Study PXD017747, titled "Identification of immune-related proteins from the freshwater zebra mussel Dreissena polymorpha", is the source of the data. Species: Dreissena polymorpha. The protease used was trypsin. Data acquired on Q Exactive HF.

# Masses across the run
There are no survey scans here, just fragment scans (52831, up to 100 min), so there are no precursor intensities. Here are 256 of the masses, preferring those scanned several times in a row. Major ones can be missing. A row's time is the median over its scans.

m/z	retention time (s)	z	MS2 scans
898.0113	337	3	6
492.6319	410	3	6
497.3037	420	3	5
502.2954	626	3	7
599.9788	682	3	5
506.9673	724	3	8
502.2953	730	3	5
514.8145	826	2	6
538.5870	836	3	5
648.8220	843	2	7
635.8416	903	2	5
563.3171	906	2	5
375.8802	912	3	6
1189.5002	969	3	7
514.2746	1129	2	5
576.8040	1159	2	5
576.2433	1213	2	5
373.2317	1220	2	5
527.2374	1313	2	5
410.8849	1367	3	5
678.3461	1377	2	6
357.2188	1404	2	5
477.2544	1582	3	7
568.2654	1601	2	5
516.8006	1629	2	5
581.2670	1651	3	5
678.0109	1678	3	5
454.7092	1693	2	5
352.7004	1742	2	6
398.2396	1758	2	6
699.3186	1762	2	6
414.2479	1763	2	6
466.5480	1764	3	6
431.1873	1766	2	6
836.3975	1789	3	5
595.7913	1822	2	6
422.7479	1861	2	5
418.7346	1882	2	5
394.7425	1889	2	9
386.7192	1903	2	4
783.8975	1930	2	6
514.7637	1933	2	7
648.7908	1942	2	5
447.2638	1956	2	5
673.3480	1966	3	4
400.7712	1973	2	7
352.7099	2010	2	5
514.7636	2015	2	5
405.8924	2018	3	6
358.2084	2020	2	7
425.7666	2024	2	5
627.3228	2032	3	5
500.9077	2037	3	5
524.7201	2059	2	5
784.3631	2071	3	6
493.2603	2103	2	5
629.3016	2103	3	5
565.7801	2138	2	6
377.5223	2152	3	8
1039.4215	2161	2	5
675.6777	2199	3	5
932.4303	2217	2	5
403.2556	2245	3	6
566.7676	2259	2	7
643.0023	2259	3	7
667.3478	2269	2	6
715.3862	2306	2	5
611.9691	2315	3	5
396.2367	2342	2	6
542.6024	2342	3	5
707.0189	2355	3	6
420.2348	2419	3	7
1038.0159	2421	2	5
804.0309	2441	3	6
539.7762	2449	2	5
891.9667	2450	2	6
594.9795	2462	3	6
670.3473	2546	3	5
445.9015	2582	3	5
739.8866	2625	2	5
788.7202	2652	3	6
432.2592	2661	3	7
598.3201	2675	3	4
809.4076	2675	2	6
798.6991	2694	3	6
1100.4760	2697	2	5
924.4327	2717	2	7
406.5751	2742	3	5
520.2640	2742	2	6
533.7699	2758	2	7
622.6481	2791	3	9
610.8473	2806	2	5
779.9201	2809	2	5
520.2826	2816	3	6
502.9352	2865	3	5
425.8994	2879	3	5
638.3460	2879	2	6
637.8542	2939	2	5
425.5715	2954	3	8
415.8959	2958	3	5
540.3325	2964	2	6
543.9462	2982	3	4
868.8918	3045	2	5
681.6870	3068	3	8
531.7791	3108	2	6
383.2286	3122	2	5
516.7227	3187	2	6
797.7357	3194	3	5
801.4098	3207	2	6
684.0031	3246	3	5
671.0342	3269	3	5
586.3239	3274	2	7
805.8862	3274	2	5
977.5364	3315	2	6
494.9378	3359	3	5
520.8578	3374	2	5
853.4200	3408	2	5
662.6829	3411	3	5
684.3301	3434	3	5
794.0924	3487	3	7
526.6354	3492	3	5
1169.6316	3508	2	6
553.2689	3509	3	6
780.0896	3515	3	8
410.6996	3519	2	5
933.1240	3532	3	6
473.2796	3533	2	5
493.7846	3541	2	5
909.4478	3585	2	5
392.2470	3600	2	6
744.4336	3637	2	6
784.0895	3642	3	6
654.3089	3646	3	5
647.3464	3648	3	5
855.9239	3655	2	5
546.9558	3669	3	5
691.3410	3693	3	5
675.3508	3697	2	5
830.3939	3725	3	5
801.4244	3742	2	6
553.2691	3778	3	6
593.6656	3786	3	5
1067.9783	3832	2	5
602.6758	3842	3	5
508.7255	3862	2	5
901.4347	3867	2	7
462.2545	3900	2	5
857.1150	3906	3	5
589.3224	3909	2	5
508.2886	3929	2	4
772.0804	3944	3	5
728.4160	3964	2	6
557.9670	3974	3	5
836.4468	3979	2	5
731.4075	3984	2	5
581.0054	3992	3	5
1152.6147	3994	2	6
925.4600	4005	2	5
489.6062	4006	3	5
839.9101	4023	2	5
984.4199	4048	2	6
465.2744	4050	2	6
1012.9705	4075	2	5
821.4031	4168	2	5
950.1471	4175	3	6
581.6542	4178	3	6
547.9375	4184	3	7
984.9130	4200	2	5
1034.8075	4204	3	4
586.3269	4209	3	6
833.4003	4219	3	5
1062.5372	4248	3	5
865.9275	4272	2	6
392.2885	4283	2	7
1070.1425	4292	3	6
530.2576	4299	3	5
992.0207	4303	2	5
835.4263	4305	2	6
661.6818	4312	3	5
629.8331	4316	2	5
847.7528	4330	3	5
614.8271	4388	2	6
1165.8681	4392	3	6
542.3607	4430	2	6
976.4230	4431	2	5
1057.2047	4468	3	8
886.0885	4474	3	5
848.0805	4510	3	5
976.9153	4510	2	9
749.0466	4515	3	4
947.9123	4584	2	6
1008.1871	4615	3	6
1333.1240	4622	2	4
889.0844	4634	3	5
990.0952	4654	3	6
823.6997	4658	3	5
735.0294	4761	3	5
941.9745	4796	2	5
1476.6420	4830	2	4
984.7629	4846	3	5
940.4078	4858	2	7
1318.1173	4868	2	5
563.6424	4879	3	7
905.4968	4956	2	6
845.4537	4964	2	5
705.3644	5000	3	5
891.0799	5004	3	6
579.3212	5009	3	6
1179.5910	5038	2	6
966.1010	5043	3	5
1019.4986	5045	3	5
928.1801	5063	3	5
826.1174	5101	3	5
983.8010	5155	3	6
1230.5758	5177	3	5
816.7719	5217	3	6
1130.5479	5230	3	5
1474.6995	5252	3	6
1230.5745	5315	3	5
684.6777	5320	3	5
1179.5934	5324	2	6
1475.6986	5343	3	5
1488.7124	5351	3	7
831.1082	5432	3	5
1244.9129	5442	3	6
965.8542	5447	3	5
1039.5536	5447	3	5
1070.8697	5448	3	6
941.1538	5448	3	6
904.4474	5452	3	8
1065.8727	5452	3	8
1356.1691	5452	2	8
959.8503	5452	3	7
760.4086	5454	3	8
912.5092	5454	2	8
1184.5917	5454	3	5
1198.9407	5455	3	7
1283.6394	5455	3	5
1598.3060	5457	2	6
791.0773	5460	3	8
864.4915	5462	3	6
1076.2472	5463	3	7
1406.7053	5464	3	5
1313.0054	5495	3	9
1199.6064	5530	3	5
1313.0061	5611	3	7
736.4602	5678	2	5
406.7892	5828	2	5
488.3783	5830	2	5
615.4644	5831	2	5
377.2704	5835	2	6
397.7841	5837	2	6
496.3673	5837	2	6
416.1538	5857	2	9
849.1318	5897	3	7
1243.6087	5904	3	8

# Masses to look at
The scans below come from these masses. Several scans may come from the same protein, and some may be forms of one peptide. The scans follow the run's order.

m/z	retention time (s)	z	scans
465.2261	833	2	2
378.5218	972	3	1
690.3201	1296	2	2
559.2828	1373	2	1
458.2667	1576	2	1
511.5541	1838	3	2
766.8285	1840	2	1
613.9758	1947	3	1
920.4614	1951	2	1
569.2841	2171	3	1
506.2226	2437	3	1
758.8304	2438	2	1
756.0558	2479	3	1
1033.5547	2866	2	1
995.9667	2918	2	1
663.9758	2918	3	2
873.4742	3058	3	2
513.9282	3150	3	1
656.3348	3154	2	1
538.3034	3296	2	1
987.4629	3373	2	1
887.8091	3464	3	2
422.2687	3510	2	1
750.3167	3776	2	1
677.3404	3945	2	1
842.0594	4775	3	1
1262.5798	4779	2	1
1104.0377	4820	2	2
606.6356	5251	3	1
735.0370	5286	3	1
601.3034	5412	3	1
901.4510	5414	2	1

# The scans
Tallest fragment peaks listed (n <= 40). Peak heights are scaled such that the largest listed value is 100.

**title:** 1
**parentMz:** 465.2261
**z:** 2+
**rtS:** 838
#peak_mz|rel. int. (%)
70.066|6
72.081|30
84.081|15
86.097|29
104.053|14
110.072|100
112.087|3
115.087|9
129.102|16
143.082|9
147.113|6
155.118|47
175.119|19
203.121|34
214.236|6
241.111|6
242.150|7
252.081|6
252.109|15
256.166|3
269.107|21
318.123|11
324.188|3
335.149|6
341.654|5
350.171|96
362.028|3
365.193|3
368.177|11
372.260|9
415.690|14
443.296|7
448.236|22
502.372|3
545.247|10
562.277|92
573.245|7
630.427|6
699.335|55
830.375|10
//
Ion assignments: 175.119 y1 | 335.149 y2 | 448.236 y3 | 562.277 y4 | 699.335 y5 | 350.171 y5²⁺ | 830.375 y6 | 415.690 y6²⁺ | 368.177 b3 | 318.123 y2-NH3 | 545.247 y4-NH3 | 341.654 y5-NH3²⁺ | 203.121 a2 | 241.111 internal MH-CO | 252.109 internal HN | 269.107 internal MH | 365.193 internal HNI | 72.081 Imm-V | 86.097 Imm-L/I | 104.053 Imm-M | 110.072 Imm-H | 112.087 Imm-R-NH3
Interpretation: VMHNIC[Carbamidomethyl]R
Match probability: 99%
From: Pyruvate kinase (DPMN_181123, A0A9D4I507)

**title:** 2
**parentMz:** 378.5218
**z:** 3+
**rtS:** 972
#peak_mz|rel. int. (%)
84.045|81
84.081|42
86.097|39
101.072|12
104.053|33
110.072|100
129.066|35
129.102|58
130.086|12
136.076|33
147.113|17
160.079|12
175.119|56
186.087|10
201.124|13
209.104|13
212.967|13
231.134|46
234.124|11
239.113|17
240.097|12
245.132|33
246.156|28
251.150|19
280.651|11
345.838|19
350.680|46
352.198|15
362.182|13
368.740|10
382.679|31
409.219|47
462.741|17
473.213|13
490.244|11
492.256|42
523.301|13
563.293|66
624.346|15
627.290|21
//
Ion assignments: 175.119 y1 | 246.156 y2 | 409.219 y3 | 627.290 y5 | 382.679 y6²⁺ | 492.256 y4-CH4SO | 563.293 y5-CH4SO | 350.680 y6-CH4SO²⁺ | 239.113 b2-H2O | 240.097 b2-NH3 | 352.198 b3-H2O | 490.244 b4-NH3 | 245.132 b4-H2O²⁺ | 280.651 b5-H2O²⁺ | 101.072 a1 | 209.104 internal HA | 251.150 internal LH | 84.045 Imm-Q-NH3 | 86.097 Imm-L/I | 104.053 Imm-M | 110.072 Imm-H | 136.076 Imm-Y
Interpretation: QQLHAM[Oxidation]YAR
Match probability: 99%
From: Pyruvate kinase (DPMN_181123, A0A9D4I507)

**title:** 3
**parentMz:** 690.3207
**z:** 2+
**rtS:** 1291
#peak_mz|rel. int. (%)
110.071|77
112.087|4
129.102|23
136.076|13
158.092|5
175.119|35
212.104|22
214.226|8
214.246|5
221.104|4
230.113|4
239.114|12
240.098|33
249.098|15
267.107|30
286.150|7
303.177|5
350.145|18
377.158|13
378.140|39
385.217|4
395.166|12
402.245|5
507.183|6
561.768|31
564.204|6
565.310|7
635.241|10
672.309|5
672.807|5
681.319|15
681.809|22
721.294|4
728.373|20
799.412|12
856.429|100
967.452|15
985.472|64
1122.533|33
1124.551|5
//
Ion assignments: 175.119 y1 | 303.177 y2 | 402.245 y3 | 565.310 y4 | 728.373 y5 | 799.412 y6 | 856.429 y7 | 985.472 y8 | 1122.533 y9 | 561.768 y9²⁺ | 395.166 b3 | 158.092 y1-NH3 | 286.150 y2-NH3 | 385.217 y3-NH3 | 240.098 b2-H2O | 377.158 b3-H2O | 378.140 b3-NH3 | 507.183 b4-NH3 | 564.204 b5-NH3 | 635.241 b6-NH3 | 230.113 a2 | 681.319 precursor-H2O²⁺ | 681.809 precursor-NH3²⁺ | 239.114 internal EH-CO | 249.098 internal EH-H2O | 267.107 internal EH | 110.071 Imm-H | 112.087 Imm-R-NH3 | 136.076 Imm-Y
Interpretation: QEHEGAYYVQR
Match probability: 99%
From: Pyruvate kinase (DPMN_181123, A0A9D4I507)

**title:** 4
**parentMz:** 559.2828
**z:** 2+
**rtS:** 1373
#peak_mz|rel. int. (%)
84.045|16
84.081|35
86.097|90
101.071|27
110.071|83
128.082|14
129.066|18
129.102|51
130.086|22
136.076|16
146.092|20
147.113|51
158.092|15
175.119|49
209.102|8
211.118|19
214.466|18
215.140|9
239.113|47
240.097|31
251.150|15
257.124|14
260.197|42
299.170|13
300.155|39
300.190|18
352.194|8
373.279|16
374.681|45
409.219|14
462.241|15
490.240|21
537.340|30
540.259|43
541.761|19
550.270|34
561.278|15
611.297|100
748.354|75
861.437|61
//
Against scan 2, this peptide measures about 15.99 Da lighter. Recurring here: that scan's y1 and y3. Moved by the same mass, divided by the ion's charge: that scan's y5 to 611.297, y6²⁺ to 374.681.
Ion assignments: 175.119 y1 | 409.219 y3 | 540.259 y4 | 611.297 y5 | 748.354 y6 | 374.681 y6²⁺ | 861.437 y7 | 257.124 b2 | 158.092 y1-NH3 | 239.113 b2-H2O | 240.097 b2-NH3 | 352.194 b3-H2O | 490.240 b4-NH3 | 561.278 b5-NH3 | 101.071 a1 | 550.270 precursor-H2O²⁺ | 209.102 internal HA | 251.150 internal LH | 84.045 Imm-Q-NH3 | 86.097 Imm-L/I | 110.071 Imm-H | 136.076 Imm-Y
Interpretation: QQLHAMYAR
Match probability: 99%
From: Pyruvate kinase (DPMN_181123, A0A9D4I507)

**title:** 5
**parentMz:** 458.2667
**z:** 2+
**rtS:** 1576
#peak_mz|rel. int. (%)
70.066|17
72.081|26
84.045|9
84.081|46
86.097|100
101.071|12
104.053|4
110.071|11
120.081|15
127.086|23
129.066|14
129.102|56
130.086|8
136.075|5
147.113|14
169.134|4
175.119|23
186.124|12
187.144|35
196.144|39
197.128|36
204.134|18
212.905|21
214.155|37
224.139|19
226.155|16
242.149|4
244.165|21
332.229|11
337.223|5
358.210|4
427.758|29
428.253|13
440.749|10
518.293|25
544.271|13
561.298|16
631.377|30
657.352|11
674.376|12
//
Ion assignments: 147.113 y1 | 204.134 y2 | 561.298 y5 | 674.376 y6 | 242.149 b2 | 129.102 y1-H2O | 130.086 y1-NH3 | 186.124 y2-H2O | 358.210 y3-NH3 | 544.271 y5-NH3 | 657.352 y6-NH3 | 224.139 b2-H2O | 337.223 b3-H2O | 101.071 a1 | 214.155 a2 | 84.045 Imm-E-H2O | 84.081 Imm-K-NH3 | 86.097 Imm-L/I
Interpretation: QILGEK[Carbamyl]GK
Match probability: 30%
From: Pyruvate kinase (DPMN_181123, A0A9D4I507), if the peptide is right

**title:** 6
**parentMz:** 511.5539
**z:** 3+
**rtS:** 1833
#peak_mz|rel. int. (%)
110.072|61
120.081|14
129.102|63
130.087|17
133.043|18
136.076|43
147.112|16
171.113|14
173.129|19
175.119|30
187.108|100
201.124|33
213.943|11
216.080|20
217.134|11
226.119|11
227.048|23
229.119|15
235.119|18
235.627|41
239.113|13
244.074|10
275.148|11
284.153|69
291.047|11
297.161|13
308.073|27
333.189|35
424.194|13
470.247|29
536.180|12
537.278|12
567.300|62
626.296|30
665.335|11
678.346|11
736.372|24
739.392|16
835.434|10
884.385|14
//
Ion assignments: 175.119 y1 | 333.189 y3 | 470.247 y4 | 235.627 y4²⁺ | 567.300 y5 | 284.153 y5²⁺ | 884.385 y8 | 308.073 b2 | 536.180 b4 | 275.148 y5-H2O²⁺ | 244.074 b2-CH4SO | 133.043 a1 | 201.124 internal LD-CO | 229.119 internal LD | 235.119 internal PH | 110.072 Imm-H
Interpretation: C[Carbamidomethyl]M[Oxidation]LDIDSDPHSAR
Match probability: 99%
From: Pyruvate kinase (DPMN_181123, A0A9D4I507)

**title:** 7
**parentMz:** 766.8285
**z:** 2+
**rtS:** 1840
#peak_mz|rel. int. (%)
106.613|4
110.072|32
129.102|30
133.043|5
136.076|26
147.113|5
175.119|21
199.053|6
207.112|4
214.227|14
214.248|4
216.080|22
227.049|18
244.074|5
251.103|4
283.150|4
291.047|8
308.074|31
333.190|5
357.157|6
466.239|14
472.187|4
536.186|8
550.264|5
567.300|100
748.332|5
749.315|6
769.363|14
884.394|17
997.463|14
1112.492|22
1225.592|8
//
Same neutral mass as scan 6, in a different charge state and at about the same time. The peaks in common include that scan's b2, b4, y1, y3, y5 and y8.
Ion assignments: 175.119 y1 | 333.190 y3 | 567.300 y5 | 769.363 y7 | 884.394 y8 | 997.463 y9 | 1112.492 y10 | 1225.592 y11 | 308.074 b2 | 536.186 b4 | 550.264 y5-NH3 | 244.074 b2-CH4SO | 357.157 b3-CH4SO | 472.187 b4-CH4SO | 133.043 a1 | 110.072 Imm-H
Interpretation: C[Carbamidomethyl]M[Oxidation]LDIDSDPHSAR
Match probability: 99%
From: Pyruvate kinase (DPMN_181123, A0A9D4I507)

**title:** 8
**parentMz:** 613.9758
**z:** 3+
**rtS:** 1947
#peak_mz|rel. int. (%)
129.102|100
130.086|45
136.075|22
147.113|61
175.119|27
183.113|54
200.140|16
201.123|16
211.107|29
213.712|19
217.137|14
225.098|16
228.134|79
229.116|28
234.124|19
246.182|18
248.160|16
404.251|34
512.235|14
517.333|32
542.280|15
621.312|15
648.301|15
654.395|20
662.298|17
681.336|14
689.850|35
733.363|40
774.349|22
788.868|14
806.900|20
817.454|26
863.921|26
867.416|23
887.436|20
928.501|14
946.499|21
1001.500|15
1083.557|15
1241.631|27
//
Ion assignments: 147.113 y1 | 246.182 y2 | 404.251 y4 | 517.333 y5 | 654.395 y6 | 817.454 y7 | 946.499 y8 | 1083.557 y9 | 542.280 y9²⁺ | 1241.631 y11 | 621.312 y11²⁺ | 689.850 y12²⁺ | 733.363 y13²⁺ | 806.900 y14²⁺ | 863.921 y15²⁺ | 228.134 b2 | 512.235 b9²⁺ | 662.298 b11²⁺ | 129.102 y1-H2O | 130.086 y1-NH3 | 928.501 y8-H2O | 681.336 y12-NH3²⁺ | 211.107 b2-NH3 | 788.868 b14-H2O²⁺ | 200.140 a2 | 183.113 internal TV-H2O | 201.123 internal TV | 225.098 internal SH | 136.075 Imm-Y
Interpretation: LNFSHGTHEYHLGTVK
Match probability: 99%
From: Pyruvate kinase (DPMN_181123, A0A9D4I507)

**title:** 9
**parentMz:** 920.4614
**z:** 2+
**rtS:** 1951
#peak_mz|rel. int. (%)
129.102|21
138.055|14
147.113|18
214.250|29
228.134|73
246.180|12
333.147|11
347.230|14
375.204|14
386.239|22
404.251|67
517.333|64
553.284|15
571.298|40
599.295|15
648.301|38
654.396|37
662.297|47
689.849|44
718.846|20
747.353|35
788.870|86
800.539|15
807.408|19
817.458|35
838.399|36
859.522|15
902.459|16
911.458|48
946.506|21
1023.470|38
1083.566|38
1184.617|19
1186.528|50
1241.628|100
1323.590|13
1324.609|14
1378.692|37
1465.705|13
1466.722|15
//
The same neutral mass as scan 8, at another charge and at about the same time. Recurring here: that scan's y4, y5, y6, y7, y8, y9, y11 and y12²⁺.
Ion assignments: 147.113 y1 | 246.180 y2 | 347.230 y3 | 404.251 y4 | 517.333 y5 | 654.396 y6 | 817.458 y7 | 946.506 y8 | 1083.566 y9 | 1184.617 y10 | 1241.628 y11 | 1378.692 y12 | 689.849 y12²⁺ | 1465.705 y13 | 228.134 b2 | 375.204 b3 | 599.295 b5 | 1023.470 b9 | 1186.528 b10 | 1323.590 b11 | 662.297 b11²⁺ | 718.846 b12²⁺ | 747.353 b13²⁺ | 129.102 y1-H2O | 386.239 y4-H2O | 788.870 b14-H2O²⁺ | 838.399 b15-H2O²⁺ | 571.298 a5 | 911.458 precursor-H2O²⁺
Interpretation: LNFSHGTHEYHLGTVK
Match probability: 99%
From: Pyruvate kinase (DPMN_181123, A0A9D4I507)

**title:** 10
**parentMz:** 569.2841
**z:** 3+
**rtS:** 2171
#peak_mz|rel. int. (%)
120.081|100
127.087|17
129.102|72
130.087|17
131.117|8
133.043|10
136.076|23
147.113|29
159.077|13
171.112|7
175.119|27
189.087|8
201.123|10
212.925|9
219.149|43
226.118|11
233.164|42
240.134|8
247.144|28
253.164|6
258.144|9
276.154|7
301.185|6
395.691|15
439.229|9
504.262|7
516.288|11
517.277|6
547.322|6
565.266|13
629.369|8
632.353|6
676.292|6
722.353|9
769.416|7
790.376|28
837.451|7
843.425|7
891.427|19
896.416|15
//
Ion assignments: 147.113 y1 | 276.154 y2 | 504.262 y4 | 632.353 y5 | 769.416 y6 | 722.353 y12²⁺ | 129.102 y1-H2O | 130.087 y1-NH3 | 258.144 y2-H2O | 233.164 a2 | 120.081 Imm-F | 133.043 Imm-C(cam)
Interpretation: FIC[Carbamidomethyl]GTQDIHKDLEK picked at isotope +2
Match probability: 80%
Other candidates: FIC[Carbamidomethyl]GTQ[Deamidated]DIHKDLEK picked at isotope +1 (prob. 5%)
The extra dalton could be deamidation or an isotope peak.
From: 2-amino-3-ketobutyrate coenzyme A ligase, mitochondrial (DPMN_006539, A0A9D4MWQ9)

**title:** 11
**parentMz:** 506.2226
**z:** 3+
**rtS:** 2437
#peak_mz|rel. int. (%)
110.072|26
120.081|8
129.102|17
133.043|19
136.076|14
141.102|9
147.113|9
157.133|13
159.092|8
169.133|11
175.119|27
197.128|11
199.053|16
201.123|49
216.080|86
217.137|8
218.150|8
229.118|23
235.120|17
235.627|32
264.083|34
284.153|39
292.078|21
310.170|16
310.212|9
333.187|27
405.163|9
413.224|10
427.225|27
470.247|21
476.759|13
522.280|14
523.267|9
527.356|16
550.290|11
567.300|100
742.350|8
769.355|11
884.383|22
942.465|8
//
Against scan 6, this peptide measures about 15.99 Da lighter. Shared peaks include scan 6's y1, y3, y4, y4²⁺, y5, y5²⁺ and y8. Moved by the same mass: scan 6's b2 to 292.078.
Ion assignments: 175.119 y1 | 333.187 y3 | 470.247 y4 | 235.627 y4²⁺ | 567.300 y5 | 284.153 y5²⁺ | 769.355 y7 | 884.383 y8 | 292.078 b2 | 405.163 b3 | 133.043 a1 | 264.083 a2 | 201.123 internal LD-CO | 229.118 internal LD | 235.120 internal PH | 110.072 Imm-H
Interpretation: C[Carbamidomethyl]MLDIDSDPHSAR
Match probability: 99%
From: Pyruvate kinase (DPMN_181123, A0A9D4I507)

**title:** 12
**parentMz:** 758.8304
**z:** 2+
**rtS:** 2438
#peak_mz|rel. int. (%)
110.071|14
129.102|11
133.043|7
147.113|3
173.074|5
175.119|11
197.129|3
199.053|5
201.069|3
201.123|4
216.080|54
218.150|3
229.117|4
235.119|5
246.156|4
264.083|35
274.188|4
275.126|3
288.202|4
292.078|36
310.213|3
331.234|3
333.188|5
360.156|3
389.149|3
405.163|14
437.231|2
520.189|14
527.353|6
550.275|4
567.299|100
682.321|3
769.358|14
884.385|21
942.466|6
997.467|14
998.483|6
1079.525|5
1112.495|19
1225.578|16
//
The same neutral mass as scan 11, in a different charge state and at about the same time. The peaks in common include that scan's b2, b3, y1, y3, y5, y7 and y8.
Ion assignments: 175.119 y1 | 246.156 y2 | 333.188 y3 | 567.299 y5 | 682.321 y6 | 769.358 y7 | 884.385 y8 | 997.467 y9 | 1112.495 y10 | 1225.578 y11 | 292.078 b2 | 405.163 b3 | 520.189 b4 | 550.275 y5-NH3 | 133.043 a1 | 264.083 a2 | 201.123 internal LD-CO | 229.117 internal LD | 235.119 internal PH | 360.156 internal MLD | 110.071 Imm-H
Interpretation: C[Carbamidomethyl]MLDIDSDPHSAR
Match probability: 99%
From: Pyruvate kinase (DPMN_181123, A0A9D4I507)

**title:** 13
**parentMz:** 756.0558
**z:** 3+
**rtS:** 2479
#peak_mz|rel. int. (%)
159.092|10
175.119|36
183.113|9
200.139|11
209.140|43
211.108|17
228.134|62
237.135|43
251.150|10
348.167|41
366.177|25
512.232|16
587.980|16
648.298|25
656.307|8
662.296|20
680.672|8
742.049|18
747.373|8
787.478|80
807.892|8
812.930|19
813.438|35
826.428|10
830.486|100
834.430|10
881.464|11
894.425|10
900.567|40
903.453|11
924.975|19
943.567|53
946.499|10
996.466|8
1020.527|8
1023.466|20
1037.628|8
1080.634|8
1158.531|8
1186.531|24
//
Relative to scan 9, the neutral mass is about 426.24 Da heavier. Recurring here: scan 9's b2, b9, b10 and b11²⁺. Moved by the same mass: that scan's y4 to 830.486 (y7 here), y5 to 943.567 (y8 here), y6 to 1080.634 (y9 here).
Ion assignments: 175.119 y1 | 830.486 y7 | 943.567 y8 | 1080.634 y9 | 834.430 y14²⁺ | 228.134 b2 | 656.307 b6 | 894.425 b8 | 1023.466 b9 | 512.232 b9²⁺ | 1186.531 b10 | 662.296 b11²⁺ | 211.108 b2-NH3 | 200.139 a2 | 1158.531 a10 | 251.150 internal HL
Interpretation: LNFSHGTHEYHLGTVK[Carbamyl]NIR
Match probability: 85%
From: Pyruvate kinase (DPMN_181123, A0A9D4I507)

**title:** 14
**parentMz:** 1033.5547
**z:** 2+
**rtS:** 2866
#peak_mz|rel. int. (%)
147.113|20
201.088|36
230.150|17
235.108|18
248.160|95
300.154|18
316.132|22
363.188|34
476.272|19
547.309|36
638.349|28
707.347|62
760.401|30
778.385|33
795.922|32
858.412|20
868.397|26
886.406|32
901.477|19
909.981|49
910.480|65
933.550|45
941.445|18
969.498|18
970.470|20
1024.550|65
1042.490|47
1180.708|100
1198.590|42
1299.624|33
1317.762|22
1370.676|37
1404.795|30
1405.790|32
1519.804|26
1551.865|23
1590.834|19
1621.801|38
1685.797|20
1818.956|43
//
Ion assignments: 147.113 y1 | 248.160 y2 | 363.188 y3 | 476.272 y4 | 547.309 y5 | 1180.708 y11 | 1317.762 y12 | 1404.795 y13 | 1551.865 y14 | 201.088 b2 | 300.154 b3 | 886.406 b8 | 1519.804 b14 | 760.401 b14²⁺ | 1590.834 b15 | 795.922 b15²⁺ | 1818.956 b17 | 909.981 b17²⁺ | 230.150 y2-H2O | 868.397 b8-H2O | 858.412 a8 | 1024.550 precursor-H2O²⁺ | 235.108 internal FS | 910.480 b17²⁺ isotope | 1405.790 y13 isotope
Interpretation: EAVSQFSHPRPVAIALDTK
Match probability: 98%
From: Pyruvate kinase (DPMN_181123, A0A9D4I507)

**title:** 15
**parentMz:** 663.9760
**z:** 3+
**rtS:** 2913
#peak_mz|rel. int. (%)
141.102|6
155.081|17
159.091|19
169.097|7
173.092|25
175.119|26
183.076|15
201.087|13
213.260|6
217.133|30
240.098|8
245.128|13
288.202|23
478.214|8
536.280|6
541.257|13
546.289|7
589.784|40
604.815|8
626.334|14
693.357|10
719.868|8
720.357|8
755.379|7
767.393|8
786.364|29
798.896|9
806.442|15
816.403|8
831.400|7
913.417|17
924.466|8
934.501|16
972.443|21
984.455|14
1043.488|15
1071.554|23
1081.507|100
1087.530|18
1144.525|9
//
Ion assignments: 175.119 y1 | 288.202 y2 | 546.289 y4 | 693.357 y5 | 806.442 y6 | 934.501 y7 | 1071.554 y8 | 536.280 y8²⁺ | 604.815 y9²⁺ | 201.087 b2 | 183.076 b2-H2O | 173.092 a2
Interpretation: EAESAM[Oxidation]FHHQLFEELR
Match probability: 99%
From: Pyruvate kinase (DPMN_181123, A0A9D4I507)

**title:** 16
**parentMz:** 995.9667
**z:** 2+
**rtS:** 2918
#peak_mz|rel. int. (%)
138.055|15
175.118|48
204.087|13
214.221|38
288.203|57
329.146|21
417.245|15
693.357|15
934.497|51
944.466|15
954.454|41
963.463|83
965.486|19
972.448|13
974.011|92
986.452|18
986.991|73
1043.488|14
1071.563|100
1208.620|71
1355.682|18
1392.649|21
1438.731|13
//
Ion assignments: 175.118 y1 | 288.203 y2 | 417.245 y3 | 693.357 y5 | 934.497 y7 | 1071.563 y8 | 1208.620 y9 | 1355.682 y10 | 963.463 precursor-CH4SO²⁺ | 986.452 precursor-H2O²⁺
Interpretation: EAESAM[Oxidation]FHHQLFEELR picked at isotope +1
Match probability: 99%
From: Pyruvate kinase (DPMN_181123, A0A9D4I507)

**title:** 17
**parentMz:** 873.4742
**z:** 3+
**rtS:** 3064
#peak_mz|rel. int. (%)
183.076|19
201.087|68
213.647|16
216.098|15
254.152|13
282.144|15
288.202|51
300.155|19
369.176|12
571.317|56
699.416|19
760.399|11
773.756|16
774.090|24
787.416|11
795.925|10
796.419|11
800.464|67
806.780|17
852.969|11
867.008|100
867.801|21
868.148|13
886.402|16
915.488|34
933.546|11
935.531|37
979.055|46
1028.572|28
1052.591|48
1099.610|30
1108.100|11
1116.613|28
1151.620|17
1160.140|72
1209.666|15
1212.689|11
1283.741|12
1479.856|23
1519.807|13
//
Relative to scan 14, the neutral mass is about 552.31 Da heavier. Shared peaks include scan 14's b2, b3, b8, b14, b14²⁺ and b15²⁺. Moved by the same mass: that scan's y1 to 699.416 (y6 here), y2 to 800.464 (y7 here), y3 to 915.488 (y8 here), y4 to 1028.572 (y9 here), y5 to 1099.610 (y10 here).
Ion assignments: 288.202 y2 | 571.317 y5 | 699.416 y6 | 800.464 y7 | 915.488 y8 | 1028.572 y9 | 1099.610 y10 | 1212.689 y11 | 1283.741 y12 | 1479.856 y14 | 867.008 y16²⁺ | 935.531 y17²⁺ | 979.055 y18²⁺ | 1052.591 y19²⁺ | 1116.613 y20²⁺ | 1160.140 y21²⁺ | 773.756 y21³⁺ | 1209.666 y22²⁺ | 806.780 y22³⁺ | 201.087 b2 | 300.155 b3 | 886.402 b8 | 1519.807 b14 | 760.399 b14²⁺ | 795.925 b15²⁺ | 1108.100 y20-NH3²⁺ | 1151.620 y21-NH3²⁺ | 183.076 b2-H2O | 282.144 b3-H2O | 369.176 b4-H2O | 787.416 b15-NH3²⁺ | 867.801 precursor-NH3³⁺ | 216.098 internal SQ | 774.090 y21³⁺ isotope | 796.419 b15²⁺ isotope
Interpretation: EAVSQFSHPRPVAIALDTKGPEIR
Match probability: 99%
From: Pyruvate kinase (DPMN_181123, A0A9D4I507)

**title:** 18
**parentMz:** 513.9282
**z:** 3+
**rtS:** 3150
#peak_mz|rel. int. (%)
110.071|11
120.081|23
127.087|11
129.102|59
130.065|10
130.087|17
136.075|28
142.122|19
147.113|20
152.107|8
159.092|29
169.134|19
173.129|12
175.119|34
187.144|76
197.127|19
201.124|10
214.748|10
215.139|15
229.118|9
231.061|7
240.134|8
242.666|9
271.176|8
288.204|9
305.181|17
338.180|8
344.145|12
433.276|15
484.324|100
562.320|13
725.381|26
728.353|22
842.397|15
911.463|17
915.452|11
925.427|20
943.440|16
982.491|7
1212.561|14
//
Ion assignments: 147.113 y1 | 305.181 y3 | 433.276 y4 | 562.320 y5 | 725.381 y6 | 911.463 y7 | 982.491 y8 | 1212.561 y10 | 215.139 b2 | 129.102 y1-H2O | 130.087 y1-NH3 | 197.127 b2-H2O | 187.144 a2 | 344.145 internal IDD | 136.075 Imm-Y | 159.092 Imm-W
Interpretation: LTIDDAWYEKGTK
Match probability: 99%
From: Pyruvate kinase (DPMN_181123, A0A9D4I507)

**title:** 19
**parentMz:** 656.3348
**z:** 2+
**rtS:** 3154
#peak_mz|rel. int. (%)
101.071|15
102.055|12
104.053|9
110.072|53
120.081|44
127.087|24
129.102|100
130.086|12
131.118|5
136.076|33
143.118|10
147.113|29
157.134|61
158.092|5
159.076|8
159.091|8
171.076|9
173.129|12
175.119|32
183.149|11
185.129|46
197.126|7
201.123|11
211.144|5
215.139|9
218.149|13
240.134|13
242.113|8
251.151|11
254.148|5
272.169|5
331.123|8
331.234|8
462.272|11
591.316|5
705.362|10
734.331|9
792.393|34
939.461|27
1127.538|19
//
Ion assignments: 147.113 y1 | 218.149 y2 | 331.234 y3 | 462.272 y4 | 591.316 y5 | 705.362 y6 | 792.393 y7 | 939.461 y8 | 1127.538 y10 | 185.129 b2 | 129.102 y1-H2O | 130.086 y1-NH3 | 201.123 y2-NH3 | 254.148 b3-H2O | 157.134 a2 | 159.076 internal AS | 331.123 internal SNE | 102.055 Imm-E | 104.053 Imm-M | 120.081 Imm-F
Interpretation: LASTFSNEMLAK
Match probability: 99%
From: 2-amino-3-ketobutyrate coenzyme A ligase, mitochondrial (DPMN_006539, A0A9D4MWQ9)

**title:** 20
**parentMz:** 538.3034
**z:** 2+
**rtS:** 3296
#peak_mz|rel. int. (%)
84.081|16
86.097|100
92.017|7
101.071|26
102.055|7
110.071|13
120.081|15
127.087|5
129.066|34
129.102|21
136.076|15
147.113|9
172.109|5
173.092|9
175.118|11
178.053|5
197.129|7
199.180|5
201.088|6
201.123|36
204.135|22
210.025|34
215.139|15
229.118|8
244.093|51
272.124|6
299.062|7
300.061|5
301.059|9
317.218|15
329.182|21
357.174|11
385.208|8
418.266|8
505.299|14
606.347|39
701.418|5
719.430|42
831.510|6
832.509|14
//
Ion assignments: 147.113 y1 | 204.135 y2 | 317.218 y3 | 418.266 y4 | 505.299 y5 | 606.347 y6 | 719.430 y7 | 832.509 y8 | 129.066 b2 | 244.093 b3 | 357.174 b4 | 129.102 y1-H2O | 701.418 y7-H2O | 101.071 a2 | 329.182 a4 | 197.129 internal IT-H2O | 201.123 internal DI-CO | 215.139 internal IT | 229.118 internal DI | 84.081 Imm-K-NH3 | 86.097 Imm-L/I
Interpretation: GADIITSTLGK
Match probability: 99%
From: 2-amino-3-ketobutyrate coenzyme A ligase, mitochondrial (DPMN_006539, A0A9D4MWQ9)

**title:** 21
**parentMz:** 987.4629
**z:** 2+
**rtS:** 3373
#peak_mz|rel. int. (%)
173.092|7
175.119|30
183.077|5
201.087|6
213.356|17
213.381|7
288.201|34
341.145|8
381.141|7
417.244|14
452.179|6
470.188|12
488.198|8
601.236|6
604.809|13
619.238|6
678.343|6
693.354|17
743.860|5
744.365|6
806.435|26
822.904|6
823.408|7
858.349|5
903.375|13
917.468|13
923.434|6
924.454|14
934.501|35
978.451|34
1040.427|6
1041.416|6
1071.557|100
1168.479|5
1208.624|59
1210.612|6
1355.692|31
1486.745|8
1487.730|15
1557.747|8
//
Compared with scan 15, the neutral mass is about 15.99 Da lighter. Recurring here: that scan's b2, y1, y2, y5, y6, y7, y8 and y9²⁺.
Ion assignments: 175.119 y1 | 288.201 y2 | 417.244 y3 | 693.354 y5 | 806.435 y6 | 934.501 y7 | 1071.557 y8 | 1208.624 y9 | 604.809 y9²⁺ | 1355.692 y10 | 678.343 y10²⁺ | 1486.745 y11 | 743.860 y11²⁺ | 1557.747 y12 | 822.904 y13²⁺ | 201.087 b2 | 488.198 b5 | 619.238 b6 | 903.375 b8 | 452.179 b8²⁺ | 1040.427 b9 | 1168.479 b10 | 917.468 y7-NH3 | 183.077 b2-H2O | 470.188 b5-H2O | 601.236 b6-H2O | 173.092 a2 | 978.451 precursor-H2O²⁺ | 744.365 y11²⁺ isotope | 823.408 y13²⁺ isotope
Interpretation: EAESAMFHHQLFEELR
Match probability: 99%
From: Pyruvate kinase (DPMN_181123, A0A9D4I507)

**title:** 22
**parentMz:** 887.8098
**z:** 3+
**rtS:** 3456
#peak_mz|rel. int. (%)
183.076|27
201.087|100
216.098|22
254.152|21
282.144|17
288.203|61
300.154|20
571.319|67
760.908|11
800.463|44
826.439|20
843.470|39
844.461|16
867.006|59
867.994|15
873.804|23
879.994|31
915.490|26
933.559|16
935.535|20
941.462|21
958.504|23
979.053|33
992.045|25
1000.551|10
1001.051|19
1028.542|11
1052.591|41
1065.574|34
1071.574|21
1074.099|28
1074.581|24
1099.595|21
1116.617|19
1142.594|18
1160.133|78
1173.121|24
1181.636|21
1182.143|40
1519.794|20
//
Ion assignments: nothing assigned
Interpretation: unknown

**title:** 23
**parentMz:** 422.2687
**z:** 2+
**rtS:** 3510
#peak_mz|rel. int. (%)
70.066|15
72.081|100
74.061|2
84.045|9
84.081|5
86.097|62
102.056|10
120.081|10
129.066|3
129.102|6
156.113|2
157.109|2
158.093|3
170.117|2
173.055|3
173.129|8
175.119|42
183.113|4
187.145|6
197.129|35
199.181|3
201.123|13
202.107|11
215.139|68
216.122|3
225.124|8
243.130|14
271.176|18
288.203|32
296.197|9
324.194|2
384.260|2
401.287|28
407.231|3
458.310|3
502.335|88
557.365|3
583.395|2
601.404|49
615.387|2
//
Ion assignments: 175.119 y1 | 288.203 y2 | 401.287 y3 | 502.335 y4 | 601.404 y5 | 157.109 y1-H2O | 158.093 y1-NH3 | 271.176 y2-NH3 | 384.260 y3-NH3 | 583.395 y5-H2O | 225.124 b2-H2O | 324.194 b3-H2O | 102.056 a1 | 215.139 a2 | 173.129 internal VT-CO | 183.113 internal VT-H2O | 201.123 internal VT | 72.081 Imm-V | 74.061 Imm-T | 84.045 Imm-E-H2O | 86.097 Imm-L/I
Interpretation: ELVTLLR
Match probability: 99%
From: 2-amino-3-ketobutyrate coenzyme A ligase, mitochondrial (DPMN_006539, A0A9D4MWQ9)

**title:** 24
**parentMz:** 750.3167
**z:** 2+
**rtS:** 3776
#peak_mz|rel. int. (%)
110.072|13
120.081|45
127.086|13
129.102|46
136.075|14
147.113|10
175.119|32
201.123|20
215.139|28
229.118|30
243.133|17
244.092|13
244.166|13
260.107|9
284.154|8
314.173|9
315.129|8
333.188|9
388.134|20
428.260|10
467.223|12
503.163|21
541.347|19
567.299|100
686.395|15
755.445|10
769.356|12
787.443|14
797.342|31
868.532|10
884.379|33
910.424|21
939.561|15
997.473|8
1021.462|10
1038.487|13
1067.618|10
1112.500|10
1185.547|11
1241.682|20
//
Against scan 11, the neutral mass is about 17.03 Da lighter. Shared peaks include scan 11's y1, y3, y5, y7 and y8. Shifted by that mass: scan 11's b3 to 388.134.
Ion assignments: 175.119 y1 | 333.188 y3 | 567.299 y5 | 769.356 y7 | 884.379 y8 | 997.473 y9 | 1112.500 y10 | 388.134 b3 | 503.163 b4 | 110.072 Imm-H
Interpretation: C[Pyro-carbamidomethyl]MLDIDSDPHSAR
Match probability: 70%
From: Pyruvate kinase (DPMN_181123, A0A9D4I507), if the peptide is right

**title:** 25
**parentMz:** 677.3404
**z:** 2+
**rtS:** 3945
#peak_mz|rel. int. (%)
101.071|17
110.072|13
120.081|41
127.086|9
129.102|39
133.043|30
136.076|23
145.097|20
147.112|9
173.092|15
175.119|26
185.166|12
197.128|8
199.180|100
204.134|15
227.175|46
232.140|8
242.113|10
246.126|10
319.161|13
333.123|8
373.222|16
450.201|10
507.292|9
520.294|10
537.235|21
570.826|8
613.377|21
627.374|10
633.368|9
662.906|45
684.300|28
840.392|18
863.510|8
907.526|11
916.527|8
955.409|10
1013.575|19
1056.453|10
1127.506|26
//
Ion assignments: 147.112 y1 | 204.134 y2 | 319.161 y3 | 450.201 y4 | 537.235 y5 | 684.300 y6 | 840.392 y8 | 955.409 y9 | 1127.506 y11 | 227.175 b2 | 129.102 y1-H2O | 199.180 a2 | 145.097 internal AT-CO | 173.092 internal AT | 120.081 Imm-F
Interpretation: LIATDGVFSMDGK
Match probability: 99%
From: 2-amino-3-ketobutyrate coenzyme A ligase, mitochondrial (DPMN_006539, A0A9D4MWQ9)

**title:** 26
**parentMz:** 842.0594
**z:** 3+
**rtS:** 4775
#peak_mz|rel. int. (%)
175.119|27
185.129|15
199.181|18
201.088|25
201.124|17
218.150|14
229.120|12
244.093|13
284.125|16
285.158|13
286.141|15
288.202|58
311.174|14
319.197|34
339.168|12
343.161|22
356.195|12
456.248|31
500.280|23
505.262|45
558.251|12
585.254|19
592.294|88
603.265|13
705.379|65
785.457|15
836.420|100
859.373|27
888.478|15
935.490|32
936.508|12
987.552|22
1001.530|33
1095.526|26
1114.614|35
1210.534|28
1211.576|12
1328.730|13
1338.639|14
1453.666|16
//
Ion assignments: 218.150 y2 | 319.197 y3 | 505.262 y5 | 592.294 y6 | 705.379 y7 | 836.420 y8 | 935.490 y9 | 1095.526 y10 | 1210.534 y11 | 201.088 b2 | 603.265 b6 | 859.373 b9 | 201.124 y2-NH3 | 284.125 b3-H2O | 585.254 b6-H2O | 229.120 internal LD | 244.093 internal DGA | 285.158 internal VAN | 286.141 internal DVA | 356.195 internal VANA
Interpretation: AETSDVANAVLDGADC[Carbamidomethyl]VMLSGETAK
Match probability: 99%
From: Pyruvate kinase (DPMN_181123, A0A9D4I507)

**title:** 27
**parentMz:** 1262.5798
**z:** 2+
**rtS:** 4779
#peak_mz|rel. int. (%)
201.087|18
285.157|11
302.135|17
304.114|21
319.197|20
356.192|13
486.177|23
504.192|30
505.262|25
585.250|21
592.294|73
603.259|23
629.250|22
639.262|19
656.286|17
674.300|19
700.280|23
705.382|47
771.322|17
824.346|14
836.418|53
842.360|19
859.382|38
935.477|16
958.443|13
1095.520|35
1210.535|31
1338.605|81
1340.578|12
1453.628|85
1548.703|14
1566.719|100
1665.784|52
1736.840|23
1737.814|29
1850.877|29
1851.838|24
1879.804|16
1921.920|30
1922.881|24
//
Same neutral mass as scan 26, in a different charge state and at about the same time. Shared peaks include that scan's y3, y5, y6, y7, y8, y9, y10 and y11.
Ion assignments: 319.197 y3 | 505.262 y5 | 592.294 y6 | 705.382 y7 | 836.418 y8 | 935.477 y9 | 1095.520 y10 | 1210.535 y11 | 1338.605 y13 | 1453.628 y14 | 1566.719 y15 | 1665.784 y16 | 1736.840 y17 | 1850.877 y18 | 1921.920 y19 | 201.087 b2 | 302.135 b3 | 504.192 b5 | 603.259 b6 | 674.300 b7 | 859.382 b9 | 958.443 b10 | 1548.703 y15-H2O | 486.177 b5-H2O | 585.250 b6-H2O | 656.286 b7-H2O | 771.322 b8-NH3 | 842.360 b9-NH3 | 285.157 internal VAN | 304.114 internal TSD | 356.192 internal VANA
Interpretation: AETSDVANAVLDGADC[Carbamidomethyl]VMLSGETAK
Match probability: 99%
From: Pyruvate kinase (DPMN_181123, A0A9D4I507)

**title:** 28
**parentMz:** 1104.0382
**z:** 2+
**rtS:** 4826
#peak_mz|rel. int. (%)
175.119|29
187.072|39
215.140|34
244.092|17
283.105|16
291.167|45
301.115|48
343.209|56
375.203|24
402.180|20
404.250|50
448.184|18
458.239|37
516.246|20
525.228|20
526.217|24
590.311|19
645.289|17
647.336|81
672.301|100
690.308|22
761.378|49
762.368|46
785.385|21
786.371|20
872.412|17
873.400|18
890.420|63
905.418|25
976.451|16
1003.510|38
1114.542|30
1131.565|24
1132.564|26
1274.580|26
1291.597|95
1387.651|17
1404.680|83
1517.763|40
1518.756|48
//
Ion assignments: 291.167 y3 | 404.250 y4 | 590.311 y6 | 647.336 y7 | 761.378 y8 | 890.420 y9 | 1003.510 y10 | 1131.565 y11 | 1291.597 y12 | 1404.680 y13 | 1517.763 y14 | 690.308 b6 | 872.412 y9-H2O | 873.400 y9-NH3 | 1114.542 y11-NH3 | 1274.580 y12-NH3 | 1387.651 y13-NH3 | 525.228 b5-H2O | 526.217 b5-NH3 | 672.301 b6-H2O | 785.385 b7-H2O | 786.371 b7-NH3 | 215.140 a2 | 187.072 internal GE | 244.092 internal EN | 283.105 internal GEN-H2O | 301.115 internal GEN | 375.203 internal NFL | 402.180 internal LC[Carbamidomethyl]Q | 448.184 internal GENF | 1132.564 y11 isotope | 1518.756 y14 isotope
Interpretation: EIGENFLLC[Carbamidomethyl]QIENGGELGSK
Match probability: 99%
From: Pyruvate kinase (DPMN_181123, A0A9D4I507)

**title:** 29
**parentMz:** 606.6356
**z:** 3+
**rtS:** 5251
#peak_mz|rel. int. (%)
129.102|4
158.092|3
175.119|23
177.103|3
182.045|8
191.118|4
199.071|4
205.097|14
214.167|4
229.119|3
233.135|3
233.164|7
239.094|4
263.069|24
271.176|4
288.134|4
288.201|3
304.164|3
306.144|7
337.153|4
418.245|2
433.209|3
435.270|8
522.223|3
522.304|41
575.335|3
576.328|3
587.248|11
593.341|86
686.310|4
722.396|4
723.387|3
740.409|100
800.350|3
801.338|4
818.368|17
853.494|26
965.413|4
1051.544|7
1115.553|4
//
Ion assignments: 175.119 y1 | 288.201 y2 | 435.270 y3 | 522.304 y4 | 593.341 y5 | 740.409 y6 | 853.494 y7 | 1115.553 y9 | 205.097 b2 | 304.164 b3 | 433.209 b4 | 818.368 b8 | 965.413 b9 | 158.092 y1-NH3 | 271.176 y2-NH3 | 418.245 y3-NH3 | 575.335 y5-H2O | 722.396 y6-H2O | 723.387 y6-NH3 | 587.248 b6-NH3 | 686.310 b7-NH3 | 800.350 b8-H2O | 801.338 b8-NH3 | 177.103 a2 | 229.119 internal VE | 263.069 internal DM[Oxidation] | 288.134 internal FAS-H2O | 306.144 internal FAS
Interpretation: FGVENGVDM[Oxidation]IFASFIR
Match probability: 99%
From: Pyruvate kinase (DPMN_181123, A0A9D4I507)

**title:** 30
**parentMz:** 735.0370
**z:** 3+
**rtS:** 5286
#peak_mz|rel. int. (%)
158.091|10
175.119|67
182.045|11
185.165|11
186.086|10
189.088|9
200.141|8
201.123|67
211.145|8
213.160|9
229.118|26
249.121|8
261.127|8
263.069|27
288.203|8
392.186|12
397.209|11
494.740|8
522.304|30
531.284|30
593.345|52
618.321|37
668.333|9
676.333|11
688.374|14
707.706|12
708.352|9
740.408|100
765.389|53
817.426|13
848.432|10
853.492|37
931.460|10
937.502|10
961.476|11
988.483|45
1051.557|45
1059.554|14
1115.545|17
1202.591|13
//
Ion assignments: 175.119 y1 | 288.203 y2 | 522.304 y4 | 593.345 y5 | 740.408 y6 | 853.492 y7 | 1115.545 y9 | 229.118 b2 | 688.374 b6 | 817.426 b7 | 931.460 b8 | 988.483 b9 | 494.740 b9²⁺ | 1202.591 b11 | 158.091 y1-NH3 | 1051.557 y9-CH4SO | 201.123 a2 | 261.127 internal M[Oxidation]I | 263.069 internal DM[Oxidation]
Interpretation: DLRFGVENGVDM[Oxidation]IFASFIR picked at isotope +1
Match probability: 99%
From: Pyruvate kinase (DPMN_181123, A0A9D4I507)

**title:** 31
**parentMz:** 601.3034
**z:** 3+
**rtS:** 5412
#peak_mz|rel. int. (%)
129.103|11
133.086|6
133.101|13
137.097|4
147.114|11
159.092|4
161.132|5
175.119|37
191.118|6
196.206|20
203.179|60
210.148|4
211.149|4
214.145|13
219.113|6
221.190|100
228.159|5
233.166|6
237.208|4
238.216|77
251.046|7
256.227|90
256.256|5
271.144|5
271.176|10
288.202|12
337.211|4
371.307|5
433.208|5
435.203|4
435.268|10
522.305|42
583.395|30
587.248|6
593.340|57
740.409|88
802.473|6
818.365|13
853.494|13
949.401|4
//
Against scan 29, the neutral mass is about 16.00 Da lighter. Recurring here: that scan's b8, y1, y2, y3, y4, y5, y6 and y7. Shifted by that mass: that scan's b9 to 949.401.
Ion assignments: 175.119 y1 | 288.202 y2 | 435.268 y3 | 522.305 y4 | 593.340 y5 | 740.409 y6 | 853.494 y7 | 433.208 b4 | 818.365 b8 | 949.401 b9 | 271.176 y2-NH3 | 587.248 b6-NH3
Interpretation: FGVENGVDMIFASFIR
Match probability: 99%
From: Pyruvate kinase (DPMN_181123, A0A9D4I507)

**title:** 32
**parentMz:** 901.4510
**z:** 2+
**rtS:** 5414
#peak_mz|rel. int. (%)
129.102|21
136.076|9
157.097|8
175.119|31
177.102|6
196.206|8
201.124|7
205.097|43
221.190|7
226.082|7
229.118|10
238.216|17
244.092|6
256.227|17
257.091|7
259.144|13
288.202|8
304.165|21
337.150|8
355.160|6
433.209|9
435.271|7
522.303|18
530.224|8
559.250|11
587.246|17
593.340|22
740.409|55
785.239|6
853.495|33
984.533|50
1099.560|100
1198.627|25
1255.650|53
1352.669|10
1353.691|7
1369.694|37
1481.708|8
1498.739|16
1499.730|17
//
Same neutral mass as scan 31, in a different charge state and at about the same time. The peaks in common include that scan's b4, y1, y2, y3, y4, y5, y6 and y7.
Ion assignments: 175.119 y1 | 288.202 y2 | 435.271 y3 | 522.303 y4 | 593.340 y5 | 740.409 y6 | 853.495 y7 | 984.533 y8 | 1099.560 y9 | 1198.627 y10 | 1255.650 y11 | 1369.694 y12 | 1498.739 y13 | 205.097 b2 | 304.165 b3 | 433.209 b4 | 1352.669 y12-NH3 | 1481.708 y13-NH3 | 530.224 b5-NH3 | 587.246 b6-NH3 | 177.102 a2 | 129.102 internal GV-CO | 157.097 internal GV | 201.124 internal VE-CO | 226.082 internal EN-H2O | 229.118 internal VE | 244.092 internal EN | 1499.730 y13 isotope
Interpretation: FGVENGVDMIFASFIR
Match probability: 99%
From: Pyruvate kinase (DPMN_181123, A0A9D4I507)

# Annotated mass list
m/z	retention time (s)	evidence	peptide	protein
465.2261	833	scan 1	VMHNIC[Carbamidomethyl]R	Pyruvate kinase (A0A9D4I507)
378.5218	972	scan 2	QQLHAM[Oxidation]YAR	Pyruvate kinase (A0A9D4I507)
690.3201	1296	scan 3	QEHEGAYYVQR	Pyruvate kinase (A0A9D4I507)
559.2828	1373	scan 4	QQLHAMYAR	Pyruvate kinase (A0A9D4I507)
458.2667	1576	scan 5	QILGEK[Carbamyl]GK (only a guess)	Pyruvate kinase (A0A9D4I507), if the peptide is right
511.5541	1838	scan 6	C[Carbamidomethyl]M[Oxidation]LDIDSDPHSAR	Pyruvate kinase (A0A9D4I507)
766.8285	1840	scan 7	C[Carbamidomethyl]M[Oxidation]LDIDSDPHSAR	Pyruvate kinase (A0A9D4I507)
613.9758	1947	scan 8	LNFSHGTHEYHLGTVK	Pyruvate kinase (A0A9D4I507)
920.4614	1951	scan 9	LNFSHGTHEYHLGTVK	Pyruvate kinase (A0A9D4I507)
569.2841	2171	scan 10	FIC[Carbamidomethyl]GTQDIHKDLEK picked at isotope +2 (uncertain)	2-amino-3-ketobutyrate coenzyme A ligase, mitochondrial (A0A9D4MWQ9)
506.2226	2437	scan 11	C[Carbamidomethyl]MLDIDSDPHSAR	Pyruvate kinase (A0A9D4I507)
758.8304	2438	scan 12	C[Carbamidomethyl]MLDIDSDPHSAR	Pyruvate kinase (A0A9D4I507)
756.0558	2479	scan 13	LNFSHGTHEYHLGTVK[Carbamyl]NIR	Pyruvate kinase (A0A9D4I507)
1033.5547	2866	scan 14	EAVSQFSHPRPVAIALDTK	Pyruvate kinase (A0A9D4I507)
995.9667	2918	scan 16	EAESAM[Oxidation]FHHQLFEELR picked at isotope +1	Pyruvate kinase (A0A9D4I507)
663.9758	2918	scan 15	EAESAM[Oxidation]FHHQLFEELR	Pyruvate kinase (A0A9D4I507)
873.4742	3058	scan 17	EAVSQFSHPRPVAIALDTKGPEIR	Pyruvate kinase (A0A9D4I507)
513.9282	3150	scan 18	LTIDDAWYEKGTK	Pyruvate kinase (A0A9D4I507)
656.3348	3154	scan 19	LASTFSNEMLAK	2-amino-3-ketobutyrate coenzyme A ligase, mitochondrial (A0A9D4MWQ9)
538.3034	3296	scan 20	GADIITSTLGK	2-amino-3-ketobutyrate coenzyme A ligase, mitochondrial (A0A9D4MWQ9)
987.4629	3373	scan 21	EAESAMFHHQLFEELR	Pyruvate kinase (A0A9D4I507)
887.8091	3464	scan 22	unknown	-
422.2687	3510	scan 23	ELVTLLR	2-amino-3-ketobutyrate coenzyme A ligase, mitochondrial (A0A9D4MWQ9)
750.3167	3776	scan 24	C[Pyro-carbamidomethyl]MLDIDSDPHSAR (uncertain)	Pyruvate kinase (A0A9D4I507), if the peptide is right
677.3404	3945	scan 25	LIATDGVFSMDGK	2-amino-3-ketobutyrate coenzyme A ligase, mitochondrial (A0A9D4MWQ9)
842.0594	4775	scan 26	AETSDVANAVLDGADC[Carbamidomethyl]VMLSGETAK	Pyruvate kinase (A0A9D4I507)
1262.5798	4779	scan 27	AETSDVANAVLDGADC[Carbamidomethyl]VMLSGETAK	Pyruvate kinase (A0A9D4I507)
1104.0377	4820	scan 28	EIGENFLLC[Carbamidomethyl]QIENGGELGSK	Pyruvate kinase (A0A9D4I507)
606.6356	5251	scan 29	FGVENGVDM[Oxidation]IFASFIR	Pyruvate kinase (A0A9D4I507)
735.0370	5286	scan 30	DLRFGVENGVDM[Oxidation]IFASFIR picked at isotope +1	Pyruvate kinase (A0A9D4I507)
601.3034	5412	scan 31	FGVENGVDMIFASFIR	Pyruvate kinase (A0A9D4I507)
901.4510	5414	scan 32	FGVENGVDMIFASFIR	Pyruvate kinase (A0A9D4I507)

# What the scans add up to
- Scans 1, 2, 3, 4, 6, 7, 8, 9, 11, 12, 13, 14, 15, 16, 17, 18, 21, 26, 27, 28, 29, 30, 31 and 32: 14 peptides of Pyruvate kinase (DPMN_181123, A0A9D4I507). These scans cover residues 61-80, 87-99, 130-172, 194-206, 239-258, 280-298, 395-419 and 429-451 of its 630 residues. Scans 5 and 24 may belong here too.
- Scans 10, 19, 20, 23 and 25: 5 peptides of 2-amino-3-ketobutyrate coenzyme A ligase, mitochondrial (DPMN_006539, A0A9D4MWQ9). These scans cover residues 109-122, 203-215, 263-273, 288-294 and 367-378 of its 428 residues.